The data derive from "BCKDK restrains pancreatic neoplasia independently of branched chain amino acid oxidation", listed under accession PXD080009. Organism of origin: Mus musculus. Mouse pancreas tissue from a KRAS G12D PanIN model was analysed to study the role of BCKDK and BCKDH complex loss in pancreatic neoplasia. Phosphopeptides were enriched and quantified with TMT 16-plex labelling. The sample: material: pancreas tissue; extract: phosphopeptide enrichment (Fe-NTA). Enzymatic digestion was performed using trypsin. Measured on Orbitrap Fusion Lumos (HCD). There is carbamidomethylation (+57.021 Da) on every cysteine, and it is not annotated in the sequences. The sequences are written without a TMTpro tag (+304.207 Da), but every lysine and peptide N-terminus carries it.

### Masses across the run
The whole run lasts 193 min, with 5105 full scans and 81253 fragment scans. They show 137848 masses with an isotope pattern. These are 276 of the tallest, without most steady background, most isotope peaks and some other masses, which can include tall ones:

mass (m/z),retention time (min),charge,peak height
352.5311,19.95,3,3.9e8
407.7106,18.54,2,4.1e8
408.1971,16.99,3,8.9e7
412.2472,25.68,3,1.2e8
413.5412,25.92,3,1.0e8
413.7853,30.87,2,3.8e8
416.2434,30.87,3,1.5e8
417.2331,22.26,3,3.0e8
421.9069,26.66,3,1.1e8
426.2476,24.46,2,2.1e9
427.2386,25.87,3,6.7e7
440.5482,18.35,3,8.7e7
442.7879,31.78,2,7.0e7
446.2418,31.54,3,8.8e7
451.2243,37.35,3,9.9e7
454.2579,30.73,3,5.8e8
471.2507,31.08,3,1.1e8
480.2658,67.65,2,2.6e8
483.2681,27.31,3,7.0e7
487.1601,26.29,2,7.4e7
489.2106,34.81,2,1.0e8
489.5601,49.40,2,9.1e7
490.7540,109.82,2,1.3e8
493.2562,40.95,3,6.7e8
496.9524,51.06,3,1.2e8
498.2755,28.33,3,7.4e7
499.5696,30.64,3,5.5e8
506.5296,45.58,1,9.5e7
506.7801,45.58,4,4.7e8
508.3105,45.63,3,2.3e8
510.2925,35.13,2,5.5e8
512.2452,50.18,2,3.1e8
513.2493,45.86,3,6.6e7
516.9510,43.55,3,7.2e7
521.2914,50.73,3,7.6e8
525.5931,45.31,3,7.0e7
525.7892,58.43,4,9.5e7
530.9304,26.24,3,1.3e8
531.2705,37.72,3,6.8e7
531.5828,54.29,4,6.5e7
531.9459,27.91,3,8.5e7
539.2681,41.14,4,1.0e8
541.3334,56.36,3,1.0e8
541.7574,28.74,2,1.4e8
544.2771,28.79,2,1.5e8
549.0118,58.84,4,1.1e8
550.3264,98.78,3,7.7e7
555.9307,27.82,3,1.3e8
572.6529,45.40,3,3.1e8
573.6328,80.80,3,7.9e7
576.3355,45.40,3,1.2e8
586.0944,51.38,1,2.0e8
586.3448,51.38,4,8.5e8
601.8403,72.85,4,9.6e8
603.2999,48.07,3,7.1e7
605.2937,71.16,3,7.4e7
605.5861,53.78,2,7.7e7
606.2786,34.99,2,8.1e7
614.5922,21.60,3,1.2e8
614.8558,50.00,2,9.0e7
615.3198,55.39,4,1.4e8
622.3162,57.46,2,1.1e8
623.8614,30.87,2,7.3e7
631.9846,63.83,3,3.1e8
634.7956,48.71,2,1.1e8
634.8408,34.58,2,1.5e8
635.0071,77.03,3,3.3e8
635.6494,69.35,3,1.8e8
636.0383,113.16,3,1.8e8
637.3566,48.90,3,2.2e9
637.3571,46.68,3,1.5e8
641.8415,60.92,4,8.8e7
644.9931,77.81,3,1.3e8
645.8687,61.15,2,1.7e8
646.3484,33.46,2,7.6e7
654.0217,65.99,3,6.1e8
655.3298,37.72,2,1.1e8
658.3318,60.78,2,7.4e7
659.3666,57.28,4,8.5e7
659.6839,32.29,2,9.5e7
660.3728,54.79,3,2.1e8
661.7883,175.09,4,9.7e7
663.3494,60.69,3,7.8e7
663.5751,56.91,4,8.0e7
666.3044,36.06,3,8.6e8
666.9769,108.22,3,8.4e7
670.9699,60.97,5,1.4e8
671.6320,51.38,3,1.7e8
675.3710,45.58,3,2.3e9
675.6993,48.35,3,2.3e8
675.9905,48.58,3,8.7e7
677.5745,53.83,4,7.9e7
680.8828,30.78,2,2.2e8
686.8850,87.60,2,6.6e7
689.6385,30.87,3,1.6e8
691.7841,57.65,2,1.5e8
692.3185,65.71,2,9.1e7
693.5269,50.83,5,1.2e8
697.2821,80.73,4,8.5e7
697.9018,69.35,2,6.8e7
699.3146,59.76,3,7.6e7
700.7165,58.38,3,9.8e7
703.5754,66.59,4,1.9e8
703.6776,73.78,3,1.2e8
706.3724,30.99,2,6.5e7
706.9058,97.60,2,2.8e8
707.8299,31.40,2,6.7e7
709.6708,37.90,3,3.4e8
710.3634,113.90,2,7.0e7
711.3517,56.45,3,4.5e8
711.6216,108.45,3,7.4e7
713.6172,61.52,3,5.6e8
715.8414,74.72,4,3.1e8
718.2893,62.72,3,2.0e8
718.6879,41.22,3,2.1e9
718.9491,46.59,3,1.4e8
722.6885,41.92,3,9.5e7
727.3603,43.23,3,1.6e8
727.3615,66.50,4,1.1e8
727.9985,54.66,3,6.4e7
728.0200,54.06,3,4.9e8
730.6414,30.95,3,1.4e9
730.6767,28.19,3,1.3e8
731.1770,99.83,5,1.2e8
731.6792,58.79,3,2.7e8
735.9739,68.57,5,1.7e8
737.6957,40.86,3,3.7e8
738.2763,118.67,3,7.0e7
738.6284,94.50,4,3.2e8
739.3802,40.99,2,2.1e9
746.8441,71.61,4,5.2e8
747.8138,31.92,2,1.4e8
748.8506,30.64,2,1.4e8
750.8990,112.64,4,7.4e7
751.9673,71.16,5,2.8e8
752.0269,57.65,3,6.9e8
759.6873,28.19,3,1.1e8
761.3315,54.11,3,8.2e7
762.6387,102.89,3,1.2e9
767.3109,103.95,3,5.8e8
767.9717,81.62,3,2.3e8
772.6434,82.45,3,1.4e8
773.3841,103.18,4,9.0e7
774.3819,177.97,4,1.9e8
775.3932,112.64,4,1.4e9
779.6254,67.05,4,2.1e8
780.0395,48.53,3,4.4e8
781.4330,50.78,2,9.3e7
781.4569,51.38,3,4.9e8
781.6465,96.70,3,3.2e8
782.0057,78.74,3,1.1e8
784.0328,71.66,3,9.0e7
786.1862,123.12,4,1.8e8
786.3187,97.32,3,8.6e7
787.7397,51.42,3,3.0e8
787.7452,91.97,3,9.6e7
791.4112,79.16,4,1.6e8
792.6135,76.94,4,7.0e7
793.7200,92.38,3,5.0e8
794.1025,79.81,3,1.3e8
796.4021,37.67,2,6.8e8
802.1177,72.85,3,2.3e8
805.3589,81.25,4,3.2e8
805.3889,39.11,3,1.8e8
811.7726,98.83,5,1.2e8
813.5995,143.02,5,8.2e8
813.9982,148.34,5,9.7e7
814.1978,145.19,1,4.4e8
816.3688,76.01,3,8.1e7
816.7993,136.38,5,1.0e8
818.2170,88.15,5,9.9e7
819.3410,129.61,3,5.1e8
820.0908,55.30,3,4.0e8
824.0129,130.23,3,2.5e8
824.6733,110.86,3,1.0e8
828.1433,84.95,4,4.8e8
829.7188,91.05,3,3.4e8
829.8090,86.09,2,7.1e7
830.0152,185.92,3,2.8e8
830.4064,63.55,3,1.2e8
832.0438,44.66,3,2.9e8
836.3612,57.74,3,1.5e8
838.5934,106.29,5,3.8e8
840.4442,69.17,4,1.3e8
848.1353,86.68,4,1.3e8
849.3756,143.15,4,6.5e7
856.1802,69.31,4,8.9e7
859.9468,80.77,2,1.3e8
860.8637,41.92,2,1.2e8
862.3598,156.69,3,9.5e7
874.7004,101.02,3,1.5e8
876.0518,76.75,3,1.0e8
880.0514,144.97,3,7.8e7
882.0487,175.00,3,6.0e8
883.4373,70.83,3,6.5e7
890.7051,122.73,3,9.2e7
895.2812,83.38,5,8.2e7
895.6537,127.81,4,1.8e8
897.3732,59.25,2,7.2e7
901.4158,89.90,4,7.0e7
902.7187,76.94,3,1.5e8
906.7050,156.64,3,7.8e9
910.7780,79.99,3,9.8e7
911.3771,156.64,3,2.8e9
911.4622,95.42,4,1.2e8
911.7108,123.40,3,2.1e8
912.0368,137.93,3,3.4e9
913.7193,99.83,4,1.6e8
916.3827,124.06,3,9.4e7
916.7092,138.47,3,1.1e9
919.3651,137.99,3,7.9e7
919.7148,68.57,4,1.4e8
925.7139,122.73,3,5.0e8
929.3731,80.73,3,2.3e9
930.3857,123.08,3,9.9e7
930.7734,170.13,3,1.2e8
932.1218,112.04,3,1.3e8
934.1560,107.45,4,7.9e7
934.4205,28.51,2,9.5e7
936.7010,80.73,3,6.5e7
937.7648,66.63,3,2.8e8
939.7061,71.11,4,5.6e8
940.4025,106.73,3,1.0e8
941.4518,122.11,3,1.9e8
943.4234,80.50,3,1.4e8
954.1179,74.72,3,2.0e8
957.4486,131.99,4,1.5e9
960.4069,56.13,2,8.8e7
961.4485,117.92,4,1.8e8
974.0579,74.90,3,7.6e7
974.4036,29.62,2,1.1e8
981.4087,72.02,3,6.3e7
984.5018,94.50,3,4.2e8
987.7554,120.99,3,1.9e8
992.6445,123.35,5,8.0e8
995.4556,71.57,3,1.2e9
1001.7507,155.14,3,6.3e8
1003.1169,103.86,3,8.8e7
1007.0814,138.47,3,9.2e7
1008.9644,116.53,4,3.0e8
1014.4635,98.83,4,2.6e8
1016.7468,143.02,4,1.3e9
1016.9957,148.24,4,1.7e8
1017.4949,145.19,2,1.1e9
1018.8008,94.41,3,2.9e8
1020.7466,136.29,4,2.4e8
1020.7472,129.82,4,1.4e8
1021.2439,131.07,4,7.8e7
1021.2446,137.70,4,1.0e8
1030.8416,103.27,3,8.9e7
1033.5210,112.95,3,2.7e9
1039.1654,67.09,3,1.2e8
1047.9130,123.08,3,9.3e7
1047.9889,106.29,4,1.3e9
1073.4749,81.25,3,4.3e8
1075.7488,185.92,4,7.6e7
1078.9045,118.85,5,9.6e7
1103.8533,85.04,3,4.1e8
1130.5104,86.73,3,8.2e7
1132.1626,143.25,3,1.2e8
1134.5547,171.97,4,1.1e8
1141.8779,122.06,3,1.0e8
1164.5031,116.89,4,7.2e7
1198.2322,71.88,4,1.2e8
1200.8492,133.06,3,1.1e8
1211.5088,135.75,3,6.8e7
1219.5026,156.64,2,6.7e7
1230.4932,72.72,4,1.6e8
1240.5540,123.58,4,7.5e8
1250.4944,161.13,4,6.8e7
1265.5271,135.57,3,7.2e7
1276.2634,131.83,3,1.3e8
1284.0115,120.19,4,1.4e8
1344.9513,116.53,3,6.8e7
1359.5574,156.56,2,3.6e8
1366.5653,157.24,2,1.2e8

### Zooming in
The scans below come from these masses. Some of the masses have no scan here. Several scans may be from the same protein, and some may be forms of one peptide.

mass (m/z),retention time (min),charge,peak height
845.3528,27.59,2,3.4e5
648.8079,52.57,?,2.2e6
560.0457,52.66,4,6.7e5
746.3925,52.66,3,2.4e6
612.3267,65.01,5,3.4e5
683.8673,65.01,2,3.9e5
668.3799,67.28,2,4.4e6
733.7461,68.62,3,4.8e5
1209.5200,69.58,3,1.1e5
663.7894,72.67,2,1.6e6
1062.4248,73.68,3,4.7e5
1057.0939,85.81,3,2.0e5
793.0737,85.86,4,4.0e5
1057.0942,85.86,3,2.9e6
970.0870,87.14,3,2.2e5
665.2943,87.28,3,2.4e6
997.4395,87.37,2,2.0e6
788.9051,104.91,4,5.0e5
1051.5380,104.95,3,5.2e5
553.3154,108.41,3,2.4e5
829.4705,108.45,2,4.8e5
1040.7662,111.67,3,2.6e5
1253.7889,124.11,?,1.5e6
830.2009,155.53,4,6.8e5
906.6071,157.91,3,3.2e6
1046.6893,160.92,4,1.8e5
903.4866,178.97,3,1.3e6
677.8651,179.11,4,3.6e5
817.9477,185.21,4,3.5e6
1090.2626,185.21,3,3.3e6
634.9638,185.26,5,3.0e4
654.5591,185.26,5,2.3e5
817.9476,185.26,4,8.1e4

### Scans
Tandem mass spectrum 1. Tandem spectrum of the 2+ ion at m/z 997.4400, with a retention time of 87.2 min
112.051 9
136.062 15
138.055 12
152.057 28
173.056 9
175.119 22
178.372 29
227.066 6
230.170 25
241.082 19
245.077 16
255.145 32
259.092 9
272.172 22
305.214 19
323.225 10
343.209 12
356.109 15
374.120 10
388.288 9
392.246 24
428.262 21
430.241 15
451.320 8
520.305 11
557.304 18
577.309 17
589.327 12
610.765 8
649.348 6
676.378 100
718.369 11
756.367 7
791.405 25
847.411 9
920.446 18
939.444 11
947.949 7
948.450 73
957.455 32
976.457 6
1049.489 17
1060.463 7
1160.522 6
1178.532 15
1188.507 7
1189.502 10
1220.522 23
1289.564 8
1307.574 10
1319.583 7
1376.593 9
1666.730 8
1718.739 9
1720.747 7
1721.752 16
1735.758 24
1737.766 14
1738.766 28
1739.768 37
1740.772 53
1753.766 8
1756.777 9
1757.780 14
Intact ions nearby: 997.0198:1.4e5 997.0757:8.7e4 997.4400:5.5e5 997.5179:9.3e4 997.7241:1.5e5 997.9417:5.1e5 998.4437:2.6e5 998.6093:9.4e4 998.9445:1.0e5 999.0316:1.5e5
Proposed sequence: SQS(+79.97)EEEEDVFSAPR (confidence 99%)
Protein: EF-hand calcium-binding domain-containing protein 4B (Cracr2a, Q3UP38)
Peaks accounted for: 175.119 = y1 | 227.066 = internal ED-H2O | 241.082 = internal EE-H2O | 245.077 = internal ED | 255.145 = y2-NH3 | 259.092 = internal EE | 272.172 = y2 | 305.214 = whole tag | 343.209 = y3 | 356.109 = internal EED-H2O | 374.120 = internal EED | 392.246 = b1 | 430.241 = y4 | 520.305 = b2 | 577.309 = y5 | 589.327 = b3-H3PO4 | 676.378 = y6 | 718.369 = b4-H3PO4 | 791.405 = y7 | 847.411 = b5-H3PO4 | 920.446 = y8 | 948.450 = parent-H3PO4++ | 976.457 = b6-H3PO4 | 1049.489 = y9 | 1160.522 = y10-H2O | 1178.532 = y10 | 1220.522 = b8-H3PO4 | 1289.564 = y11-H2O | 1307.574 = y11 | 1319.583 = b9-H3PO4 | 1376.593 = y12-H3PO4

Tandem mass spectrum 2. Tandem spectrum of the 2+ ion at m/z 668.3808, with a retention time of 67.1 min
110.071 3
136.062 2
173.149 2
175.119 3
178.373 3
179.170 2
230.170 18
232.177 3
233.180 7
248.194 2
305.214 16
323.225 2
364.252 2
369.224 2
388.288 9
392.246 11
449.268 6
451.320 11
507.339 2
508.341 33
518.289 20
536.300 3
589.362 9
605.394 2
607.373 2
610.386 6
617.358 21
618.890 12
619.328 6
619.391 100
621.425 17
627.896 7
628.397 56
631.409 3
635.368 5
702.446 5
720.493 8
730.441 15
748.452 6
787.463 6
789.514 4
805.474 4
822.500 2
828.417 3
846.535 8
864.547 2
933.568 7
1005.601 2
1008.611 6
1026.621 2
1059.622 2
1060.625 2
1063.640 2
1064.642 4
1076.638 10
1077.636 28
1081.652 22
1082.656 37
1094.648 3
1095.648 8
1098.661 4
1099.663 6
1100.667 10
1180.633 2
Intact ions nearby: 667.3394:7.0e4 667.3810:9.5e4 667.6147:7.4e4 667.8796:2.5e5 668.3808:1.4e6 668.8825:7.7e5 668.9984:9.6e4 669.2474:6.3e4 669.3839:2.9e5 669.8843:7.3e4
Proposed sequence: SGS(+79.97)VIGK (confidence 99%)
Protein: EF-hand calcium-binding domain-containing protein 4B (Cracr2a, Q3UP38)
Peaks accounted for: 305.214 = whole tag | 364.252 = a1 | 392.246 = b1 | 449.268 = b2 | 451.320 = y1 | 508.341 = y2 | 518.289 = b3-H3PO4 | 617.358 = b4-H3PO4 | 619.391 = parent-H3PO4++ | 621.425 = y3 | 720.493 = y4 | 730.441 = b5-H3PO4 | 787.463 = b6-H3PO4 | 789.514 = y5-H3PO4 | 828.417 = b5 | 846.535 = y6-H3PO4

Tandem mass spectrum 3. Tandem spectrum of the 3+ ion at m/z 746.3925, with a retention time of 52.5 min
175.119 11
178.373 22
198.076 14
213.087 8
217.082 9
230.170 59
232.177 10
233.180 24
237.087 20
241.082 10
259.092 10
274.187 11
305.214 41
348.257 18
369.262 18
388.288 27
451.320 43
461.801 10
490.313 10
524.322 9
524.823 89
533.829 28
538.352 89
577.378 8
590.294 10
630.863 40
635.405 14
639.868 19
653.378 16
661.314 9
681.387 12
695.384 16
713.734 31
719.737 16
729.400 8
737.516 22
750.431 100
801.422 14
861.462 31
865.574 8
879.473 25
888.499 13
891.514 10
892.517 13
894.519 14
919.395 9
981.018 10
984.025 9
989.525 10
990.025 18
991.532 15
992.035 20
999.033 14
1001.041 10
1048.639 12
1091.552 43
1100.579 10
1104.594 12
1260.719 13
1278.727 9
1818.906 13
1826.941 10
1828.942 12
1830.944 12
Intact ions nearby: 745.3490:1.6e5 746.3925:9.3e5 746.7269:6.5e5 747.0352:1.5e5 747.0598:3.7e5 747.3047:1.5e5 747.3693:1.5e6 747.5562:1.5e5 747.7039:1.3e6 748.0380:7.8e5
Proposed sequence: KQGGS(+79.97)PDEPDSK (confidence 99%)
Protein: A-kinase anchor protein 8-like (Akap8l, Q9R0L7)
Peaks accounted for: 213.087 = internal PD | 305.214 = whole tag | 369.262 = b1++ | 451.320 = y1 | 461.801 = b3++ | 490.313 = b4++ | 524.823 = b5-H3PO4++ | 538.352 = y2 | 630.863 = b7-H3PO4++ | 653.378 = y3 | 695.384 = b8-H3PO4++ | 713.734 = parent-H3PO4+++ | 737.516 = b1 | 750.431 = y4 | 801.422 = b10-H3PO4++ | 861.462 = y5-H2O | 865.574 = b2 | 879.473 = y5 | 1048.639 = b5-H3PO4 | 1091.552 = y7 | 1260.719 = b7-H3PO4

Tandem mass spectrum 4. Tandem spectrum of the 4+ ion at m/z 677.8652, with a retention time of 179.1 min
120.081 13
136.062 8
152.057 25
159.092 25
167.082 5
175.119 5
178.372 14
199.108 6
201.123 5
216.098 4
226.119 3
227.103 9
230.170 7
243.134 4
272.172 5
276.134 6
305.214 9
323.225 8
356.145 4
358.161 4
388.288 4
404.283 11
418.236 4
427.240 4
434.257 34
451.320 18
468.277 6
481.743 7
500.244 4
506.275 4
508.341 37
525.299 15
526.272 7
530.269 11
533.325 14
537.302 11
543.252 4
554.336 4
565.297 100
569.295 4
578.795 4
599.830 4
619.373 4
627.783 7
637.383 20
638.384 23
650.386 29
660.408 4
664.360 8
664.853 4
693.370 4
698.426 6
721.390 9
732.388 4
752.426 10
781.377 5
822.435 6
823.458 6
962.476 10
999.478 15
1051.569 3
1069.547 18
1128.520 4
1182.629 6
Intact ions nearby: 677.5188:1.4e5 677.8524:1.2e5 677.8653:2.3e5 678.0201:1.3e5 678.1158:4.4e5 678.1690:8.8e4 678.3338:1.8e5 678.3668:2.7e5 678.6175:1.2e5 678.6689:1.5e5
Proposed sequence: YGINTTDIFQTVDLWEGK (confidence 99%)
Protein: Transgelin-2 (Tagln2, Q9WVA4)
Peaks accounted for: 120.081 = F immonium | 159.092 = W immonium | 305.214 = whole tag | 451.320 = y1 | 468.277 = b1 | 508.341 = y2 | 525.299 = b2 | 619.373 = y3-H2O | 637.383 = y3 | 638.384 = b3 | 752.426 = b4 | 823.458 = y4 | 1051.569 = y6 | 1069.547 = b7 | 1182.629 = b8

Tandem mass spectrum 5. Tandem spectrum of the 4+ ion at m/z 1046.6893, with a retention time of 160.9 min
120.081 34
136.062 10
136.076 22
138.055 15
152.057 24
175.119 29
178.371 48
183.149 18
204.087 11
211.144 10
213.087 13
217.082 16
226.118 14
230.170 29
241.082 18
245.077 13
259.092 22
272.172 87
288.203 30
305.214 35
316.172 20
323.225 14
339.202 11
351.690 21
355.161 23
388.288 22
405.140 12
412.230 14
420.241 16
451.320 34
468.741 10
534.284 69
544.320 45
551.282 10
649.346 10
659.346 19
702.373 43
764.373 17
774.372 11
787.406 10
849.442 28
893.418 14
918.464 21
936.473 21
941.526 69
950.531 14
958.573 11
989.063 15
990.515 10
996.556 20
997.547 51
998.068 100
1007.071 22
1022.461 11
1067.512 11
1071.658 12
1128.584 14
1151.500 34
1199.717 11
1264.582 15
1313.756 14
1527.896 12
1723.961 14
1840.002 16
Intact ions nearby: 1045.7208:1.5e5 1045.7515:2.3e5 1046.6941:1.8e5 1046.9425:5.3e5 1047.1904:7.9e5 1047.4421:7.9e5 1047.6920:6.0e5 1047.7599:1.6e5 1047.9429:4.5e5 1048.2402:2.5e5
Proposed sequence: DNPAFSMLNDSDDDVIY(+79.97)GSDY(+79.97)EEMPLQNGQAIR (confidence 30%); DNPAFSMLNDS(+79.97)DDDVIYGS(+79.97)DYEEMPLQNGQAIR (confidence 20%); DNPAFSMLNDS(+79.97)DDDVIYGSDY(+79.97)EEMPLQNGQAIR (confidence 15%); DNPAFSMLNDS(+79.97)DDDVIY(+79.97)GSDYEEMPLQNGQAIR (confidence 10%)
Localization is not certain.
Protein: Transmembrane protein 181A (Tmem181a, A0A338P7C9), if the peptide is right
Peaks accounted for under the best match: 120.081 = F immonium | 136.076 = Y immonium | 175.119 = y1 | 288.203 = y2 | 305.214 = whole tag | 339.202 = internal PLQ | 420.241 = b1 | 534.284 = b2 | 544.320 = y5 | 702.373 = b4 | 849.442 = b5 | 918.464 = b6-H2O | 936.473 = b6 | 996.556 = y9 | 1067.512 = b7

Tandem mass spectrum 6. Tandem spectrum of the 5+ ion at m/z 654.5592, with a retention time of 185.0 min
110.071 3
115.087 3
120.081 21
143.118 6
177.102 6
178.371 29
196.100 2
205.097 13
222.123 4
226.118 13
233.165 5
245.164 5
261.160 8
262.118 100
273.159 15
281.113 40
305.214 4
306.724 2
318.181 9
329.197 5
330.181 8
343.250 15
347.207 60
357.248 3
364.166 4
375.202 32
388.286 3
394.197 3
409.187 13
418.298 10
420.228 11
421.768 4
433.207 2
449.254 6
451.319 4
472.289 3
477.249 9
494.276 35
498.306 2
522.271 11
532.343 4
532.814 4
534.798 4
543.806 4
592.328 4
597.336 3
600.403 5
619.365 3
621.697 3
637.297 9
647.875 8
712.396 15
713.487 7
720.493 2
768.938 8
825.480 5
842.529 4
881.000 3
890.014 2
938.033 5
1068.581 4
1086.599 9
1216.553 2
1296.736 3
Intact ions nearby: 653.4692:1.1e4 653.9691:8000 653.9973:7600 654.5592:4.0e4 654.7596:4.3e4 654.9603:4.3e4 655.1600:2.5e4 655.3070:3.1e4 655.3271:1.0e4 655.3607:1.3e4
Proposed sequence: IIS(+79.97)IEEDPLPQLLEGGFEKPLSR (confidence 99%)
Protein: EF-hand calcium-binding domain-containing protein 4B (Cracr2a, Q3UP38)
Peaks accounted for: 120.081 = F immonium | 305.214 = whole tag | 418.298 = b1 | 472.289 = y4 | 600.403 = b3-H3PO4 | 619.365 = y8++ | 647.875 = y9++ | 712.396 = y10++ | 713.487 = b4-H3PO4 | 768.938 = y11++ | 825.480 = y12++ | 842.529 = b5-H3PO4 | 881.000 = y13-NH3++ | 938.033 = y14++ | 1086.599 = b7-H3PO4 | 1296.736 = b9-H3PO4

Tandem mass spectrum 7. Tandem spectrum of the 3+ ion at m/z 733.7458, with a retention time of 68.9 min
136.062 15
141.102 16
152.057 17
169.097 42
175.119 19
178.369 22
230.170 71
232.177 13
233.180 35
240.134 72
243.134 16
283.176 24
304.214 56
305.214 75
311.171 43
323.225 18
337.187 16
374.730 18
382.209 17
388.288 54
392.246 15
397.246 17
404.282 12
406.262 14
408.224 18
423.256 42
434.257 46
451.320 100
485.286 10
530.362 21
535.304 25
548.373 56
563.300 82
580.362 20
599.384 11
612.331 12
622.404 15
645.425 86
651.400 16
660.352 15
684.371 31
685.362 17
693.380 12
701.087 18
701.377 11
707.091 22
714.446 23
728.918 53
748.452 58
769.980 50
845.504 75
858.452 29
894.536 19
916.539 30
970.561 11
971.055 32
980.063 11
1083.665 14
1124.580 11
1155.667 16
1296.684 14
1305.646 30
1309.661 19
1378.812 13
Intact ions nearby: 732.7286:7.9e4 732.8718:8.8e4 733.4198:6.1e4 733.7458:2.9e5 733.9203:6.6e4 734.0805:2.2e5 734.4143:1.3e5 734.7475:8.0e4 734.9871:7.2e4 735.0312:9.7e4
Proposed sequence: EEPPTPKS(+79.97)PPK (confidence 99%)
Protein: Formin-like protein 1 (Fmnl1, Q9JL26)
Peaks accounted for: 305.214 = whole tag | 406.262 = a1 | 434.257 = b1 | 451.320 = y1 | 530.362 = y2-H2O | 535.304 = a2 | 548.373 = y2 | 563.300 = b2 | 622.404 = y6-H3PO4++ | 645.425 = y3 | 660.352 = b3 | 701.087 = parent-H3PO4+++ | 714.446 = y4-H3PO4 | 728.918 = b8-H3PO4++ | 769.980 = y9-H3PO4++ | 858.452 = b5

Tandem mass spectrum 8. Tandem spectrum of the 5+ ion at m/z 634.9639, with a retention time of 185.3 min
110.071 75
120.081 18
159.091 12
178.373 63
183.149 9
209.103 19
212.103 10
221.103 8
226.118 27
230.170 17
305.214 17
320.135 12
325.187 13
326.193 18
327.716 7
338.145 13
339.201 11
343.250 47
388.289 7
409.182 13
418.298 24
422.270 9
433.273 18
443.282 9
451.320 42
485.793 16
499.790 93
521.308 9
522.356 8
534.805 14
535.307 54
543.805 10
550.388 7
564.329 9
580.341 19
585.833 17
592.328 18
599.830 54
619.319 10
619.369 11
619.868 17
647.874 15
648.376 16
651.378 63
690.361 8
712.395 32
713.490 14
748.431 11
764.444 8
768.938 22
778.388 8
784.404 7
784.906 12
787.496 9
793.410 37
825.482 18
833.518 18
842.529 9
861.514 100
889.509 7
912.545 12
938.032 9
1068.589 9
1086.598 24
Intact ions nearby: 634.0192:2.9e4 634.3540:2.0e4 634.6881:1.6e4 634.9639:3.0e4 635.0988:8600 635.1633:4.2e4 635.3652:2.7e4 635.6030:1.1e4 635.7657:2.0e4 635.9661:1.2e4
Against scan 6, the neutral mass is about 97.98 Da lighter. Recurring here: that scan's b1, y8++, y9++, y10++, y11++, y12++ and y14++.
Proposed sequence: IIS(-18.01)IEEDPLPQLLEGGFEKPLSR (confidence 85%)
Protein: EF-hand calcium-binding domain-containing protein 4B (Cracr2a, Q3UP38)
Peaks accounted for: 120.081 = F immonium | 305.214 = whole tag | 418.298 = b1 | 619.369 = y8++ | 647.874 = y9++ | 648.376 = y9++ isotope | 712.395 = y10++ | 713.490 = b4 | 768.938 = y11++ | 825.482 = y12++ | 842.529 = b5 | 889.509 = y13++ | 938.032 = y14++ | 1068.589 = b7-H2O | 1086.598 = b7

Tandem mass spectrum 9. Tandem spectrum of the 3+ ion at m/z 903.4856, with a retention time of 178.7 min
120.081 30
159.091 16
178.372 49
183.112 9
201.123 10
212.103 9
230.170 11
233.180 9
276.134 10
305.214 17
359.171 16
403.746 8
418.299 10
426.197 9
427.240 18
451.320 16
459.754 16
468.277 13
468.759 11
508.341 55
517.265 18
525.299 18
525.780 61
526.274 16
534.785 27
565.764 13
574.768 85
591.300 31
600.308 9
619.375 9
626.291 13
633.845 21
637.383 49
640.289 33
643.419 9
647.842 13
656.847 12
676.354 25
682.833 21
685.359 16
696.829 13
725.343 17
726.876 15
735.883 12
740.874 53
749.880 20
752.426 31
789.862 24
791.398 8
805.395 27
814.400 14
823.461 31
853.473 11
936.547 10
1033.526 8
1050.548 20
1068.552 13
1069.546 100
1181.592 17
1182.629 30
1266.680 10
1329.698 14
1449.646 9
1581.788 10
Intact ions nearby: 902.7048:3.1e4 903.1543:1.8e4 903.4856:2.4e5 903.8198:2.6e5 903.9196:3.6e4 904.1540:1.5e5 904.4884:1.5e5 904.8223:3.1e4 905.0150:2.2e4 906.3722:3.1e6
The same neutral mass as scan 4, at another charge and at about the same time. Recurring here: that scan's b2, b4, b7, b8, y1, y2, y3 and y4.
Proposed sequence: YGINTTDIFQTVDLWEGK (confidence 99%)
Protein: Transgelin-2 (Tagln2, Q9WVA4)
Peaks accounted for: 120.081 = F immonium | 159.091 = W immonium | 305.214 = whole tag | 451.320 = y1 | 468.277 = b1 | 508.341 = y2 | 525.299 = b2 | 619.375 = y3-H2O | 637.383 = y3 | 752.426 = b4 | 823.461 = y4 | 853.473 = b5 | 936.547 = y5 | 1069.546 = b7 | 1182.629 = b8 | 1329.698 = b9

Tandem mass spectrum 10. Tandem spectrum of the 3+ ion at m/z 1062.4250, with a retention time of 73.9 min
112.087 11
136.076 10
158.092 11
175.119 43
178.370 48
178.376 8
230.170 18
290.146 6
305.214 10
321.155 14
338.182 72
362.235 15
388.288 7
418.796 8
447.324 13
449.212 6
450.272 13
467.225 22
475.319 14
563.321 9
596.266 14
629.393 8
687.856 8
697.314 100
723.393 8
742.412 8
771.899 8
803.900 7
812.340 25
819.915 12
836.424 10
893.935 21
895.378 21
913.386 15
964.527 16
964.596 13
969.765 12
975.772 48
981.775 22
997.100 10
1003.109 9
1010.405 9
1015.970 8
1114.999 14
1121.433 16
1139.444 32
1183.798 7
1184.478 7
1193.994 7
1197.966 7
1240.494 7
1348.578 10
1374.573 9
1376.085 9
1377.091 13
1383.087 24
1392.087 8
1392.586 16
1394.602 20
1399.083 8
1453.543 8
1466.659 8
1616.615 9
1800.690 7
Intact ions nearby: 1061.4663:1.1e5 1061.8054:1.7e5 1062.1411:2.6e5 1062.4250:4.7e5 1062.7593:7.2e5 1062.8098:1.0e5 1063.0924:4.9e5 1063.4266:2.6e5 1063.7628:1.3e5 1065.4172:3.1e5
Proposed sequence: GLM(+15.99)AGGRPEGQYS(+79.97)EDEDT(+79.97)DTEEYR (confidence 95%)
Protein: Chaperone Ric-8A (Ric8a, Q3TIR3)
Peaks accounted for: 112.087 = R-NH3 immonium | 136.076 = Y immonium | 158.092 = y1-NH3 | 175.119 = y1 | 305.214 = whole tag | 321.155 = y2-NH3 | 338.182 = y2 | 362.235 = b1 | 447.324 = a2 | 449.212 = y3-H2O | 467.225 = y3 | 475.319 = b2 | 596.266 = y4 | 629.393 = b4-CH4SO | 687.856 = b11++ | 697.314 = y5 | 803.900 = b13-H3PO4++ | 812.340 = y6 | 895.378 = y7-H3PO4 | 1010.405 = y8-H3PO4 | 1139.444 = y9-H3PO4

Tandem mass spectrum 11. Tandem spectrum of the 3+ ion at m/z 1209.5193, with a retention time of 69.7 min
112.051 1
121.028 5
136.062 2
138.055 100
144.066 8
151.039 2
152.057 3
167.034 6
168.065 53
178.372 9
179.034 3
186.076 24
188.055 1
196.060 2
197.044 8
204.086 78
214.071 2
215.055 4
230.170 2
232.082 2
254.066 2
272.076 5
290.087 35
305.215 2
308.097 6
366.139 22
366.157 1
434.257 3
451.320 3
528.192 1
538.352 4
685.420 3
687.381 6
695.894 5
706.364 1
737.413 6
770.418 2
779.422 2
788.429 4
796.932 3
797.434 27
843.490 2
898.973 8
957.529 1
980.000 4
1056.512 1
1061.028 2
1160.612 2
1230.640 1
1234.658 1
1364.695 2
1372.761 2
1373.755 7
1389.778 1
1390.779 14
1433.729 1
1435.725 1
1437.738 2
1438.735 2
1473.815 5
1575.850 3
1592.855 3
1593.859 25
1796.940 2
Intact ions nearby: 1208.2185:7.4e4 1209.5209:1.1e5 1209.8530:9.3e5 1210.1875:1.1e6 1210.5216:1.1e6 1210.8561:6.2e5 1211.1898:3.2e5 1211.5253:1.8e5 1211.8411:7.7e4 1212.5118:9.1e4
Proposed sequence: no reliable match

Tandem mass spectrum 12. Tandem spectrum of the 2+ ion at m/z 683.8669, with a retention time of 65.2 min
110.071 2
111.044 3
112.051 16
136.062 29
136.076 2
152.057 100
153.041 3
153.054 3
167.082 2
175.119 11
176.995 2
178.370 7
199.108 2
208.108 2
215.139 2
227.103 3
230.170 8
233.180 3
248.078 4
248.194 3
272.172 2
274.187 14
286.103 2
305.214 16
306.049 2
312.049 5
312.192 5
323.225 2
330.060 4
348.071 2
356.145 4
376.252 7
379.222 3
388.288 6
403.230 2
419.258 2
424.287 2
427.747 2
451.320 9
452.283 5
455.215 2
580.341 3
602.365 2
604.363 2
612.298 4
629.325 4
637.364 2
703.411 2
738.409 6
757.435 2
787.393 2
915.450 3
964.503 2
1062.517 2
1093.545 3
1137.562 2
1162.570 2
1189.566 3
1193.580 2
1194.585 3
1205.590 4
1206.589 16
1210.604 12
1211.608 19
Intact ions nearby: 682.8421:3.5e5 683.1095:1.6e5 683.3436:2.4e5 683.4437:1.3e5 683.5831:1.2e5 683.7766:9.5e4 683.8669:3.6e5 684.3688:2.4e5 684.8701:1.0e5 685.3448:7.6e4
Proposed sequence: FQGTPEEVR (confidence 99%)
Protein: Pancreatic triacylglycerol lipase (Pnlip, Q6P8U6)
Peaks accounted for: 175.119 = y1 | 274.187 = y2 | 305.214 = whole tag | 403.230 = y3 | 424.287 = a1 | 452.283 = b1 | 580.341 = b2 | 612.298 = y5-NH3 | 629.325 = y5 | 637.364 = b3 | 738.409 = b4 | 787.393 = y7 | 915.450 = y8 | 964.503 = b6 | 1093.545 = b7

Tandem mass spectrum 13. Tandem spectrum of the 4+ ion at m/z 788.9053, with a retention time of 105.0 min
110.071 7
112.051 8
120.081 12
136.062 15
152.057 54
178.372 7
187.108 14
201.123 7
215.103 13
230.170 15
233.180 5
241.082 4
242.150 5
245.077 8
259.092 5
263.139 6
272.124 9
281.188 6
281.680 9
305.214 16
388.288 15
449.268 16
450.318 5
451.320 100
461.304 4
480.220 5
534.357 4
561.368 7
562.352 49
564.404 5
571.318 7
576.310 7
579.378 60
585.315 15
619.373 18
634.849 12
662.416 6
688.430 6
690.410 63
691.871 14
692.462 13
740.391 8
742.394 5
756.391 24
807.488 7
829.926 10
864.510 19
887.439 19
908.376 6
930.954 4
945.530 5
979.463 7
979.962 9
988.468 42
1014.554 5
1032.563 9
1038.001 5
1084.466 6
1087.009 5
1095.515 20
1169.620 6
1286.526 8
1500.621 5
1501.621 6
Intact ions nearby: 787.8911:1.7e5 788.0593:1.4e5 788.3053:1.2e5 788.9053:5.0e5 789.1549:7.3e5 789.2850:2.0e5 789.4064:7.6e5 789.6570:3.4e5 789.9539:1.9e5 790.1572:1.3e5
Proposed sequence: GSLQPGTSHVNEFDSDVDVGDLQK (confidence 99%)
Protein: Pancreatic triacylglycerol lipase (Pnlip, Q6P8U6)
Peaks accounted for: 110.071 = H immonium | 120.081 = F immonium | 187.108 = internal DV-CO | 201.123 = internal SL | 215.103 = internal DV | 242.150 = internal LQ | 272.124 = internal DVG | 281.680 = y2-NH3++ | 305.214 = whole tag | 449.268 = b2 | 451.320 = y1 | 480.220 = internal HVNE | 534.357 = a3 | 561.368 = y2-H2O | 562.352 = b3 | 576.310 = b9-H2O++ | 579.378 = y2 | 585.315 = b9++ | 634.849 = b10++ | 662.416 = a4 | 690.410 = b4 | 691.871 = b11++ | 692.462 = y3 | 756.391 = b12++ | 807.488 = y4 | 829.926 = b13++ | 864.510 = y5 | 887.439 = b14++ | 930.954 = b15++ | 945.530 = b7 | 979.463 = b16-H2O++ | 979.962 = b16-NH3++ | 988.468 = b16++ | 1014.554 = b8-H2O | 1032.563 = b8 | 1038.001 = b17++ | 1087.009 = b18-NH3++ | 1095.515 = b18++ | 1169.620 = b9

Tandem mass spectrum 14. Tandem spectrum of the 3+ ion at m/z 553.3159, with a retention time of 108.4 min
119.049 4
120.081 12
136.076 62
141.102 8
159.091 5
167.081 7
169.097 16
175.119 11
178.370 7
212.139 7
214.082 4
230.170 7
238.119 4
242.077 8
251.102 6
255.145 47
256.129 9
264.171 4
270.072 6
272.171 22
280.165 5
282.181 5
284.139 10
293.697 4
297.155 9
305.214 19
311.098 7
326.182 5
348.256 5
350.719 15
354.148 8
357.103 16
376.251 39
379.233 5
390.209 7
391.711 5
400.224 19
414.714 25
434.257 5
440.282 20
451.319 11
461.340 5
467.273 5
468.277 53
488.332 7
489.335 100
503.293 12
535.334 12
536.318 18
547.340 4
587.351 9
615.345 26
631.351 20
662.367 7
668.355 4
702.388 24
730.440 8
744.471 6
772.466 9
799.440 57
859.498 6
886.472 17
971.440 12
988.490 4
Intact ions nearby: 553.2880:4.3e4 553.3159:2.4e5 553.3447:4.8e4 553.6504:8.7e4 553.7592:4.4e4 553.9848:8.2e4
Proposed sequence: ALPWSPAQINTR (confidence 99%)
Protein: Pancreatic triacylglycerol lipase (Pnlip, Q6P8U6)
Peaks accounted for: 159.091 = W immonium | 175.119 = y1 | 238.119 = internal SPA-H2O | 256.129 = internal SPA | 297.155 = internal PAQ | 305.214 = whole tag | 348.256 = a1 | 376.251 = b1 | 390.209 = y3 | 391.711 = y7-NH3++ | 400.224 = y7++ | 461.340 = a2 | 489.335 = b2 | 503.293 = y4 | 631.351 = y5 | 702.388 = y6 | 744.471 = a4 | 772.466 = b4 | 799.440 = y7 | 859.498 = b5 | 886.472 = y8

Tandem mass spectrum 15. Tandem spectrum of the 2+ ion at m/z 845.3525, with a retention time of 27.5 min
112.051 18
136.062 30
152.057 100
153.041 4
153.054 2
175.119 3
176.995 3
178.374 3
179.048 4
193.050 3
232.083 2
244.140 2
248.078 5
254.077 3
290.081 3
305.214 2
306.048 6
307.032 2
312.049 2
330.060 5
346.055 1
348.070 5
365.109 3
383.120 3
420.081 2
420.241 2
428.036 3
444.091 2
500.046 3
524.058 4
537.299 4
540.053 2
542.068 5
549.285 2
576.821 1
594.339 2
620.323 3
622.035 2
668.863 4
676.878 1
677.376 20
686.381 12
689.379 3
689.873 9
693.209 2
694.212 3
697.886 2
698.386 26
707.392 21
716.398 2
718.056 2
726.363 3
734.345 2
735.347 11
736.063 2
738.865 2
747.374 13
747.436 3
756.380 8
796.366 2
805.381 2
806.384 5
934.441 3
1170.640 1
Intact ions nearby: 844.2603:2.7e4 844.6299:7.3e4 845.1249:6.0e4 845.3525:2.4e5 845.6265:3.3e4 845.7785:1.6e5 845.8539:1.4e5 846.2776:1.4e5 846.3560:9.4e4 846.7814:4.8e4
Proposed sequence: unassigned

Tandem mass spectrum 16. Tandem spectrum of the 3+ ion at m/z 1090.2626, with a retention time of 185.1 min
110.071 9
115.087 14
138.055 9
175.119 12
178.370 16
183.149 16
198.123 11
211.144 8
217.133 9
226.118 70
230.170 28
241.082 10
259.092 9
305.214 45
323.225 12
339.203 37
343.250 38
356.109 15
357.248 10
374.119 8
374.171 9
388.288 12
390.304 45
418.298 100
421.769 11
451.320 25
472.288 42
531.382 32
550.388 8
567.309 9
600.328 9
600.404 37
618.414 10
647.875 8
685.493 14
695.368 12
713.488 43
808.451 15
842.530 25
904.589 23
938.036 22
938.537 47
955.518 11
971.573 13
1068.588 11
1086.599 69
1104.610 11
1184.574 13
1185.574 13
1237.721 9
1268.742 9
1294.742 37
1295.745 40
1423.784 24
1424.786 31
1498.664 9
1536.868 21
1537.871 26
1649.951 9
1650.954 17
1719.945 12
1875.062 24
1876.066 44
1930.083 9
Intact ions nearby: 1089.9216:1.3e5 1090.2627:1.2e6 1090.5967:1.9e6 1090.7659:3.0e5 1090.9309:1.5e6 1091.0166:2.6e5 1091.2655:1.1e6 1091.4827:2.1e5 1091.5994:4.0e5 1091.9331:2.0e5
Same neutral mass as scan 6, at another charge and at about the same time. The peaks in common include that scan's b1, y4, y9++ and y14++.
Proposed sequence: IIS(+79.97)IEEDPLPQLLEGGFEKPLSR (confidence 99%)
Protein: EF-hand calcium-binding domain-containing protein 4B (Cracr2a, Q3UP38)
Peaks accounted for: 175.119 = y1 | 183.149 = internal PL-CO | 198.123 = internal PQ-CO | 211.144 = internal PL | 226.118 = internal PQ | 241.082 = internal EE-H2O | 259.092 = internal EE | 305.214 = whole tag | 339.203 = internal LPQ | 356.109 = internal EED-H2O | 374.119 = internal EED | 390.304 = a1 | 418.298 = b1 | 472.288 = y4 | 531.382 = b2 | 600.404 = b3-H3PO4 | 647.875 = y9++ | 713.488 = b4-H3PO4 | 842.530 = b5-H3PO4 | 904.589 = y5 | 938.036 = y14++ | 938.537 = y14++ isotope | 971.573 = b6-H3PO4 | 1086.599 = b7-H3PO4 | 1184.574 = b7 | 1185.574 = b7 isotope | 1237.721 = y8 | 1294.742 = y9 | 1295.745 = y9 isotope | 1423.784 = y10 | 1424.786 = y10 isotope | 1536.868 = y11 | 1537.871 = y11 isotope | 1649.951 = y12 | 1650.954 = y12 isotope | 1875.062 = y14 | 1876.066 = y14 isotope

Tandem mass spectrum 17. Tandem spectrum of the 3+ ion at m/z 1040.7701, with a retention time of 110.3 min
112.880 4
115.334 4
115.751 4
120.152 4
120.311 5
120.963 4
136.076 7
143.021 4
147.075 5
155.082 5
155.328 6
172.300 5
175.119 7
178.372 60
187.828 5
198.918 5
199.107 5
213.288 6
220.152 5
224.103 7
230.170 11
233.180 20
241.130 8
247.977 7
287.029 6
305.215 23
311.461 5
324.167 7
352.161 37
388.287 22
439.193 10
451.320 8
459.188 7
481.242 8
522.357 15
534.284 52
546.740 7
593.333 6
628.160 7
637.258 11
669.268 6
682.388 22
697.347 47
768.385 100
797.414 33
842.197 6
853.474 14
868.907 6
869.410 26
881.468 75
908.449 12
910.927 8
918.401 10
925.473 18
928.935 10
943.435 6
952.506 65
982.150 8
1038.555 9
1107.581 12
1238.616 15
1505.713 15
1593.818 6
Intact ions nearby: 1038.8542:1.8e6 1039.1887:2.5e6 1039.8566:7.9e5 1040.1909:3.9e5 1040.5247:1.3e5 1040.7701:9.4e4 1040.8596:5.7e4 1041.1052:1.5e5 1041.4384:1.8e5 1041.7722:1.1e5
Proposed sequence: GGDYALAPGS(+79.97)QS(+79.97)SEMS(+79.97)LQDCKA (confidence 45%); GGDYALAPGS(+79.97)QSS(+79.97)EMS(+79.97)LQDCKA (confidence 35%); GGDYALAPGSQS(+79.97)S(+79.97)EMS(+79.97)LQDCKA (confidence 20%)
Localization is not certain.
Protein: MHC H-2Dr protein (MHC H-2Dr, Q31170)
Peaks accounted for under the best match: 136.076 = Y immonium | 155.082 = internal PG | 305.215 = whole tag | 522.357 = y2 | 534.284 = b3 | 682.388 = y3 | 697.347 = b4 | 768.385 = b5 | 797.414 = y4 | 853.474 = a6 | 881.468 = b6 | 908.449 = y5-NH3 | 925.473 = y5 | 952.506 = b7 | 1038.555 = y6 | 1107.581 = y7-H3PO4 | 1238.616 = y8-H3PO4

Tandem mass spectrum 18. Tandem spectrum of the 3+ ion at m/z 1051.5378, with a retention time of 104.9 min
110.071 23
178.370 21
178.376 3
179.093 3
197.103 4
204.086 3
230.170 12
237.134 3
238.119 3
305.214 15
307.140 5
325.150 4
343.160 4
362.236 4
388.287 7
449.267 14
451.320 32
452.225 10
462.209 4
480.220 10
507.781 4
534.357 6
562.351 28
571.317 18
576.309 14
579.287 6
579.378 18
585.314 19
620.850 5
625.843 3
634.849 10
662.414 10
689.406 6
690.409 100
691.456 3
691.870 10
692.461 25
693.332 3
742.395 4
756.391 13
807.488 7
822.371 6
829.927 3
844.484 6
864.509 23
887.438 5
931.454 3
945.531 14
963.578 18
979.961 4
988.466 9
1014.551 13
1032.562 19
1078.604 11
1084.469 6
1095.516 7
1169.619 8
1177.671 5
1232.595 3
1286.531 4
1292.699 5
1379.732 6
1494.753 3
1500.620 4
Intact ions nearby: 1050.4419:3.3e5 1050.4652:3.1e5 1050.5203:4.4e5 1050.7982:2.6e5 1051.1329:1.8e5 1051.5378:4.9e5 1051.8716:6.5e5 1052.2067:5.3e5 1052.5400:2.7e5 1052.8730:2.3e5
Same neutral mass as scan 13, in a different charge state and at about the same time. The peaks in common include that scan's b14++, b16++, b18++, y1, y2, y3, y4 and y5.
Proposed sequence: GSLQPGTSHVNEFDSDVDVGDLQK (confidence 99%)
Protein: Pancreatic triacylglycerol lipase (Pnlip, Q6P8U6)
Peaks accounted for: 110.071 = H immonium | 237.134 = internal HV | 305.214 = whole tag | 325.150 = internal VNE-H2O | 343.160 = internal VNE | 362.236 = b1 | 449.267 = b2 | 451.320 = y1 | 480.220 = internal HVNE | 534.357 = a3 | 562.351 = b3 | 576.309 = b9-H2O++ | 579.287 = internal PGTSHV | 579.378 = y2 | 585.314 = b9++ | 625.843 = b10-H2O++ | 634.849 = b10++ | 662.414 = a4 | 690.409 = b4 | 691.870 = b11++ | 692.461 = y3 | 756.391 = b12++ | 807.488 = y4 | 829.927 = b13++ | 844.484 = b6 | 864.509 = y5 | 887.438 = b14++ | 945.531 = b7 | 963.578 = y6 | 979.961 = b16-NH3++ | 988.466 = b16++ | 1014.551 = b8-H2O | 1032.562 = b8 | 1078.604 = y7 | 1095.516 = b18++ | 1169.619 = b9 | 1177.671 = y8 | 1292.699 = y9 | 1379.732 = y10 | 1494.753 = y11

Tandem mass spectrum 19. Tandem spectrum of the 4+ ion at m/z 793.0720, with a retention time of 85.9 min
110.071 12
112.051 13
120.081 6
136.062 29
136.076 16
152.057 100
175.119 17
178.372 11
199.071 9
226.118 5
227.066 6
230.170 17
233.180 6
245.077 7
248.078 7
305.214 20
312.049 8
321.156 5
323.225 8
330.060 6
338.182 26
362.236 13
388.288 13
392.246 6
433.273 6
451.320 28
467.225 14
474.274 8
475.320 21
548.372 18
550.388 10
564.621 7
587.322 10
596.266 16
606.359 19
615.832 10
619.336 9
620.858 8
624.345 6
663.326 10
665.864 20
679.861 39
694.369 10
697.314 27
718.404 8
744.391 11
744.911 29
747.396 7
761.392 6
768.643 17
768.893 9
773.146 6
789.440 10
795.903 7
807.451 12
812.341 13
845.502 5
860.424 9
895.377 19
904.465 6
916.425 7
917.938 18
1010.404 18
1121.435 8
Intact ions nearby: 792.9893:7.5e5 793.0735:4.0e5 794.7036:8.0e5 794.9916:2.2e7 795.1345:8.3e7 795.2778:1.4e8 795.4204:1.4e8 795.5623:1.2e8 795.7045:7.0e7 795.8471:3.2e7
Relative to scan 10, this peptide measures about 15.99 Da lighter. The peaks in common include that scan's b1, b2, y1, y2, y3, y4, y5 and y6. Shifted by that mass, divided by the ion's charge: scan 10's b11++ to 679.861.
Proposed sequence: GLMAGGRPEGQYS(+79.97)EDEDT(+79.97)DTEEYR (confidence 99%)
Protein: Chaperone Ric-8A (Ric8a, Q3TIR3)
Peaks accounted for: 136.076 = Y immonium | 175.119 = y1 | 305.214 = whole tag | 321.156 = y2-NH3 | 338.182 = y2 | 362.236 = b1 | 467.225 = y3 | 474.274 = b7++ | 475.320 = b2 | 587.322 = b9++ | 596.266 = y4 | 606.359 = b3 | 615.832 = b10++ | 679.861 = b11++ | 697.314 = y5 | 761.392 = b12++ | 795.903 = b13-H3PO4++ | 812.341 = y6 | 860.424 = b14-H3PO4++ | 895.377 = y7-H3PO4 | 917.938 = b15-H3PO4++ | 1010.404 = y8-H3PO4

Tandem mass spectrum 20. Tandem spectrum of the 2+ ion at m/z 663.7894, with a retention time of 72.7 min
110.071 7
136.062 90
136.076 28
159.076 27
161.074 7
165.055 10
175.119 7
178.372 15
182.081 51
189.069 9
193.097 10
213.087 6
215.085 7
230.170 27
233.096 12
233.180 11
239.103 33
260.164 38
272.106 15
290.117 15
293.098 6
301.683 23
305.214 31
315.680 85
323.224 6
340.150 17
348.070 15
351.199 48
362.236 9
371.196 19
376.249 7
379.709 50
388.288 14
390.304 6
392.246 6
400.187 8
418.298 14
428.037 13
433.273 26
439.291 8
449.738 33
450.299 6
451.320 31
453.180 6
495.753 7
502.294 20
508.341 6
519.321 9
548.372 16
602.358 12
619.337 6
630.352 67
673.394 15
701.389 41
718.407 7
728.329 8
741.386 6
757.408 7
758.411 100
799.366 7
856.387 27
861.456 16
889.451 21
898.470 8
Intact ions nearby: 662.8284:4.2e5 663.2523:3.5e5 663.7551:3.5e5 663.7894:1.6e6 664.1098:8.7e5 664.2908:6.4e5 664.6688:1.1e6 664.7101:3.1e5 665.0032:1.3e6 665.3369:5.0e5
Proposed sequence: GAS(+79.97)QAGMTGY (confidence 99%)
Protein: Transgelin-2 (Tagln2, Q9WVA4) (or a close relative)
Peaks accounted for: 136.076 = Y immonium | 182.081 = y1 | 239.103 = y2 | 272.106 = internal GMT-H2O | 290.117 = internal GMT | 305.214 = whole tag | 340.150 = y3 | 362.236 = b1 | 433.273 = b2 | 453.180 = y4-H2O | 502.294 = b3-H3PO4 | 630.352 = b4-H3PO4 | 701.389 = b5-H3PO4 | 728.329 = b4 | 758.411 = b6-H3PO4 | 799.366 = b5 | 856.387 = b6 | 889.451 = b7-H3PO4

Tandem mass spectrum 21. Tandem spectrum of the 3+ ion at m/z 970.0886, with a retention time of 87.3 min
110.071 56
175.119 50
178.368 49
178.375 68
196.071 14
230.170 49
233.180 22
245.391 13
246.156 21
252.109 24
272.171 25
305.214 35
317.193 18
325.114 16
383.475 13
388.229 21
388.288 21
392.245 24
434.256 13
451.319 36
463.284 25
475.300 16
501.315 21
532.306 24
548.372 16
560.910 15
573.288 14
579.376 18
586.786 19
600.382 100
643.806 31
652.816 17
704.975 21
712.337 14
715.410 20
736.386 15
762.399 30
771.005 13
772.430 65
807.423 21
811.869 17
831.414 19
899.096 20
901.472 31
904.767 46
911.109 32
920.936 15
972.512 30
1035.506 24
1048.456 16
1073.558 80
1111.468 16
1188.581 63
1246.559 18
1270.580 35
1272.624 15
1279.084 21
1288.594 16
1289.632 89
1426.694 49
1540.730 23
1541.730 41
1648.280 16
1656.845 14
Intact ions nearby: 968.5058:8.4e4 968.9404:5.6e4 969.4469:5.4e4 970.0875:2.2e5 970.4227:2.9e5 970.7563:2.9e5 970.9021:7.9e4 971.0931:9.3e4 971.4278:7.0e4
Proposed sequence: SAS(+79.97)TES(+79.97)GFHNHTDTAEGDVLAAAR (confidence 80%); SAST(+79.97)ES(+79.97)GFHNHTDTAEGDVLAAAR (confidence 10%); SAS(+79.97)T(+79.97)ESGFHNHTDTAEGDVLAAAR (confidence 5%)
Localization is not certain.
Protein: Amyloid-beta A4 precursor protein-binding family A member 1 (Apba1, B2RUJ5)
Peaks accounted for under the best match: 110.071 = H immonium | 175.119 = y1 | 246.156 = y2 | 252.109 = internal HN | 305.214 = whole tag | 317.193 = y3 | 388.229 = y4 | 392.245 = b1 | 463.284 = b2 | 501.315 = y5 | 532.306 = b3-H3PO4 | 600.382 = y6 | 715.410 = y7 | 762.399 = b5-H3PO4 | 772.430 = y8 | 901.472 = y9 | 972.512 = y10 | 1073.558 = y11 | 1188.581 = y12 | 1289.632 = y13 | 1426.694 = y14 | 1540.730 = y15 | 1541.730 = y15 isotope

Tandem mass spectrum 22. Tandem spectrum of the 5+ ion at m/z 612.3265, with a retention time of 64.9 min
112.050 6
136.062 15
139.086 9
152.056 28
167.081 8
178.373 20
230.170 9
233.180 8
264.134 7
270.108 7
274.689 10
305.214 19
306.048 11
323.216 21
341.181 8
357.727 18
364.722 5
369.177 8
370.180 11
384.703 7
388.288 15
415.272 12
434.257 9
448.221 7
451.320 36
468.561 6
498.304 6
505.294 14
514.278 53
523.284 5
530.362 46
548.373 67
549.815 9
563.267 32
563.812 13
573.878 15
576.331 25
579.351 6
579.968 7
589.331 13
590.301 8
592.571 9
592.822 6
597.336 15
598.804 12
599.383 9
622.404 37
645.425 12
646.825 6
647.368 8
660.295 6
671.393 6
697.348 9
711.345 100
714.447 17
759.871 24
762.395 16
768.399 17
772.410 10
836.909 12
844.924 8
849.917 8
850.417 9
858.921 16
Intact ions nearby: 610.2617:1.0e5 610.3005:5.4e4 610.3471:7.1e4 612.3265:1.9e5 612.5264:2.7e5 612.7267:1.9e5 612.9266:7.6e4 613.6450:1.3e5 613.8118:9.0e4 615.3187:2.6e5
Relative to scan 7, the neutral mass is about 858.38 Da heavier. The peaks in common include that scan's b1, y1, y2 and y3.
Proposed sequence: EAAADTSGREEPPTPKS(+79.97)PPK (confidence 99%)
Protein: Formin-like protein 1 (Fmnl1, Q9JL26)
Peaks accounted for: 274.689 = y2++ | 305.214 = whole tag | 323.216 = y3++ | 357.727 = y4-H3PO4++ | 434.257 = b1 | 451.320 = y1 | 505.294 = b2 | 530.362 = y2-H2O | 548.373 = y2 | 573.878 = y5-H3PO4++ | 576.331 = b3 | 589.331 = y10+++ | 622.404 = y6-H3PO4++ | 645.425 = y3 | 646.825 = b10++ | 647.368 = b4 | 671.393 = y6++ | 711.345 = b11++ | 714.447 = y4-H3PO4 | 759.871 = b12++ | 762.395 = b5 | 849.917 = b14-H2O++ | 850.417 = b14-H2O++ isotope | 858.921 = b14++

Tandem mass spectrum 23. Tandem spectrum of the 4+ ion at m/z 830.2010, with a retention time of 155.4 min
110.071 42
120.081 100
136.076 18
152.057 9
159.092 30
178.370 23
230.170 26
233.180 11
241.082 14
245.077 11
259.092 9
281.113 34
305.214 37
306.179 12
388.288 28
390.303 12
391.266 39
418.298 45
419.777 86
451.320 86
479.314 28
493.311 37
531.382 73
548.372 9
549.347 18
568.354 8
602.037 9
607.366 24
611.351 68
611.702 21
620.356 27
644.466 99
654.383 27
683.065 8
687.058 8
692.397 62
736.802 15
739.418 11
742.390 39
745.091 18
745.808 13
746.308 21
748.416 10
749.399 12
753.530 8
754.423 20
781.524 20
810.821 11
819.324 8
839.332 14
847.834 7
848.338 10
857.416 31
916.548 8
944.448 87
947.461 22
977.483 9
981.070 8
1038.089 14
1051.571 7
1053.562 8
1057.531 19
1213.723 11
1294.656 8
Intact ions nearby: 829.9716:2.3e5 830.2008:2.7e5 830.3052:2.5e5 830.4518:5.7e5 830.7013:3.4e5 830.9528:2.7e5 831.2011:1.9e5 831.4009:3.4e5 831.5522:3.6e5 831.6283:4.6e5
Proposed sequence: IIIHGFIDKGEENWLSDMCK (confidence 99%)
Protein: Pancreatic triacylglycerol lipase (Pnlip, Q6P8U6)
Peaks accounted for: 110.071 = H immonium | 120.081 = F immonium | 159.092 = W immonium | 241.082 = internal EE-H2O | 259.092 = internal EE | 305.214 = whole tag | 306.179 = y2++ | 390.303 = a1 | 391.266 = b4++ | 418.298 = b1 | 419.777 = b5++ | 451.320 = y1 | 493.311 = b6++ | 531.382 = b2 | 549.347 = b9+++ | 568.354 = b10+++ | 607.366 = b8++ | 611.351 = y2 | 644.466 = b3 | 654.383 = b12+++ | 692.397 = b13+++ | 742.390 = y3 | 748.416 = internal KGEE | 753.530 = a4 | 754.423 = b14+++ | 781.524 = b4 | 857.416 = y4 | 916.548 = b11++ | 944.448 = y5 | 981.070 = b12++ | 1038.089 = b13++ | 1057.531 = y6 | 1213.723 = b8

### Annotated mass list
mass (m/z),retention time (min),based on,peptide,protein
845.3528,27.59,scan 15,unknown,-
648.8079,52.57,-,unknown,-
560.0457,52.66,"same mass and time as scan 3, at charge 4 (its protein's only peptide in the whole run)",KQGGS(+79.97)PDEPDSK,Akap8l (rests on one peptide)
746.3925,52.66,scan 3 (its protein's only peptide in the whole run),KQGGS(+79.97)PDEPDSK,Akap8l (rests on one peptide)
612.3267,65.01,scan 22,EAAADTSGREEPPTPKS(+79.97)PPK,Fmnl1
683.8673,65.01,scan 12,FQGTPEEVR,Pnlip
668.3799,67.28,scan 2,SGS(+79.97)VIGK,Cracr2a
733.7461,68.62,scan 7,EEPPTPKS(+79.97)PPK,Fmnl1
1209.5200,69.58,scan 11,unknown,-
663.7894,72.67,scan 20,GAS(+79.97)QAGMTGY,Tagln2 (or a close relative)
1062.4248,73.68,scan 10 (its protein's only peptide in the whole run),GLM(+15.99)AGGRPEGQYS(+79.97)EDEDT(+79.97)DTEEYR,Ric8a (rests on one peptide)
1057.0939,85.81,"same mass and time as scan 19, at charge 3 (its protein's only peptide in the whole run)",GLMAGGRPEGQYS(+79.97)EDEDT(+79.97)DTEEYR,Ric8a (rests on one peptide)
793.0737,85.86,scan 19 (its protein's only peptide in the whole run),GLMAGGRPEGQYS(+79.97)EDEDT(+79.97)DTEEYR,Ric8a (rests on one peptide)
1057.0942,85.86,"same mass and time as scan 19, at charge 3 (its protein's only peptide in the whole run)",GLMAGGRPEGQYS(+79.97)EDEDT(+79.97)DTEEYR,Ric8a (rests on one peptide)
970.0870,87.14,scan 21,SAS(+79.97)TES(+79.97)GFHNHTDTAEGDVLAAAR (site uncertain),Apba1
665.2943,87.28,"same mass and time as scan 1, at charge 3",SQS(+79.97)EEEEDVFSAPR,Cracr2a
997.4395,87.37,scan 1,SQS(+79.97)EEEEDVFSAPR,Cracr2a
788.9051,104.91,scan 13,GSLQPGTSHVNEFDSDVDVGDLQK,Pnlip
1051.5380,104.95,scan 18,GSLQPGTSHVNEFDSDVDVGDLQK,Pnlip
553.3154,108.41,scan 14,ALPWSPAQINTR,Pnlip
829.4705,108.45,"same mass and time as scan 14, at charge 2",ALPWSPAQINTR,Pnlip
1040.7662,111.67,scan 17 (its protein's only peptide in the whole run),GGDYALAPGS(+79.97)QS(+79.97)SEMS(+79.97)LQDCKA (site uncertain),MHC H-2Dr (rests on one peptide)
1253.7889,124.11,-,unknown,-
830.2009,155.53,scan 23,IIIHGFIDKGEENWLSDMCK,Pnlip
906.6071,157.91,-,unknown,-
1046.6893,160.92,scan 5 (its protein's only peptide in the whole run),DNPAFSMLNDSDDDVIY(+79.97)GSDY(+79.97)EEMPLQNGQAIR (only a guess),"Tmem181a, if the peptide is right (rests on one peptide)"
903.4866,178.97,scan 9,YGINTTDIFQTVDLWEGK,Tagln2
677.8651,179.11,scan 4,YGINTTDIFQTVDLWEGK,Tagln2
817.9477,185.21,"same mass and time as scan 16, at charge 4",IIS(+79.97)IEEDPLPQLLEGGFEKPLSR,Cracr2a
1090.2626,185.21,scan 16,IIS(+79.97)IEEDPLPQLLEGGFEKPLSR,Cracr2a
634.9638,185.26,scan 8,IIS(-18.01)IEEDPLPQLLEGGFEKPLSR,Cracr2a
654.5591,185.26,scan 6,IIS(+79.97)IEEDPLPQLLEGGFEKPLSR,Cracr2a
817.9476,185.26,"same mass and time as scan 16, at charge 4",IIS(+79.97)IEEDPLPQLLEGGFEKPLSR,Cracr2a

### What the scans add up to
- Scans 1, 2, 6, 8 and 16: 3 peptides of EF-hand calcium-binding domain-containing protein 4B (Cracr2a, Q3UP38). These scans cover residues 402-408, 418-431 and 466-488 of its 726 residues.
- Scans 4, 9 and 20: 2 peptides of Transgelin-2 (Tagln2, Q9WVA4). These scans cover residues 103-120 and 183-192 of its 199 residues. 1 of the peptides could also come from a close relative.
- Scans 7 and 22: 2 peptides of Formin-like protein 1 (Fmnl1, Q9JL26). These scans cover residues 1005-1024 of its 1094 residues.
- Scans 12, 13, 14, 18 and 23: 4 peptides of Pancreatic triacylglycerol lipase (Pnlip, Q6P8U6). These scans cover residues 43-54, 89-108, 199-207 and 391-414 of its 465 residues.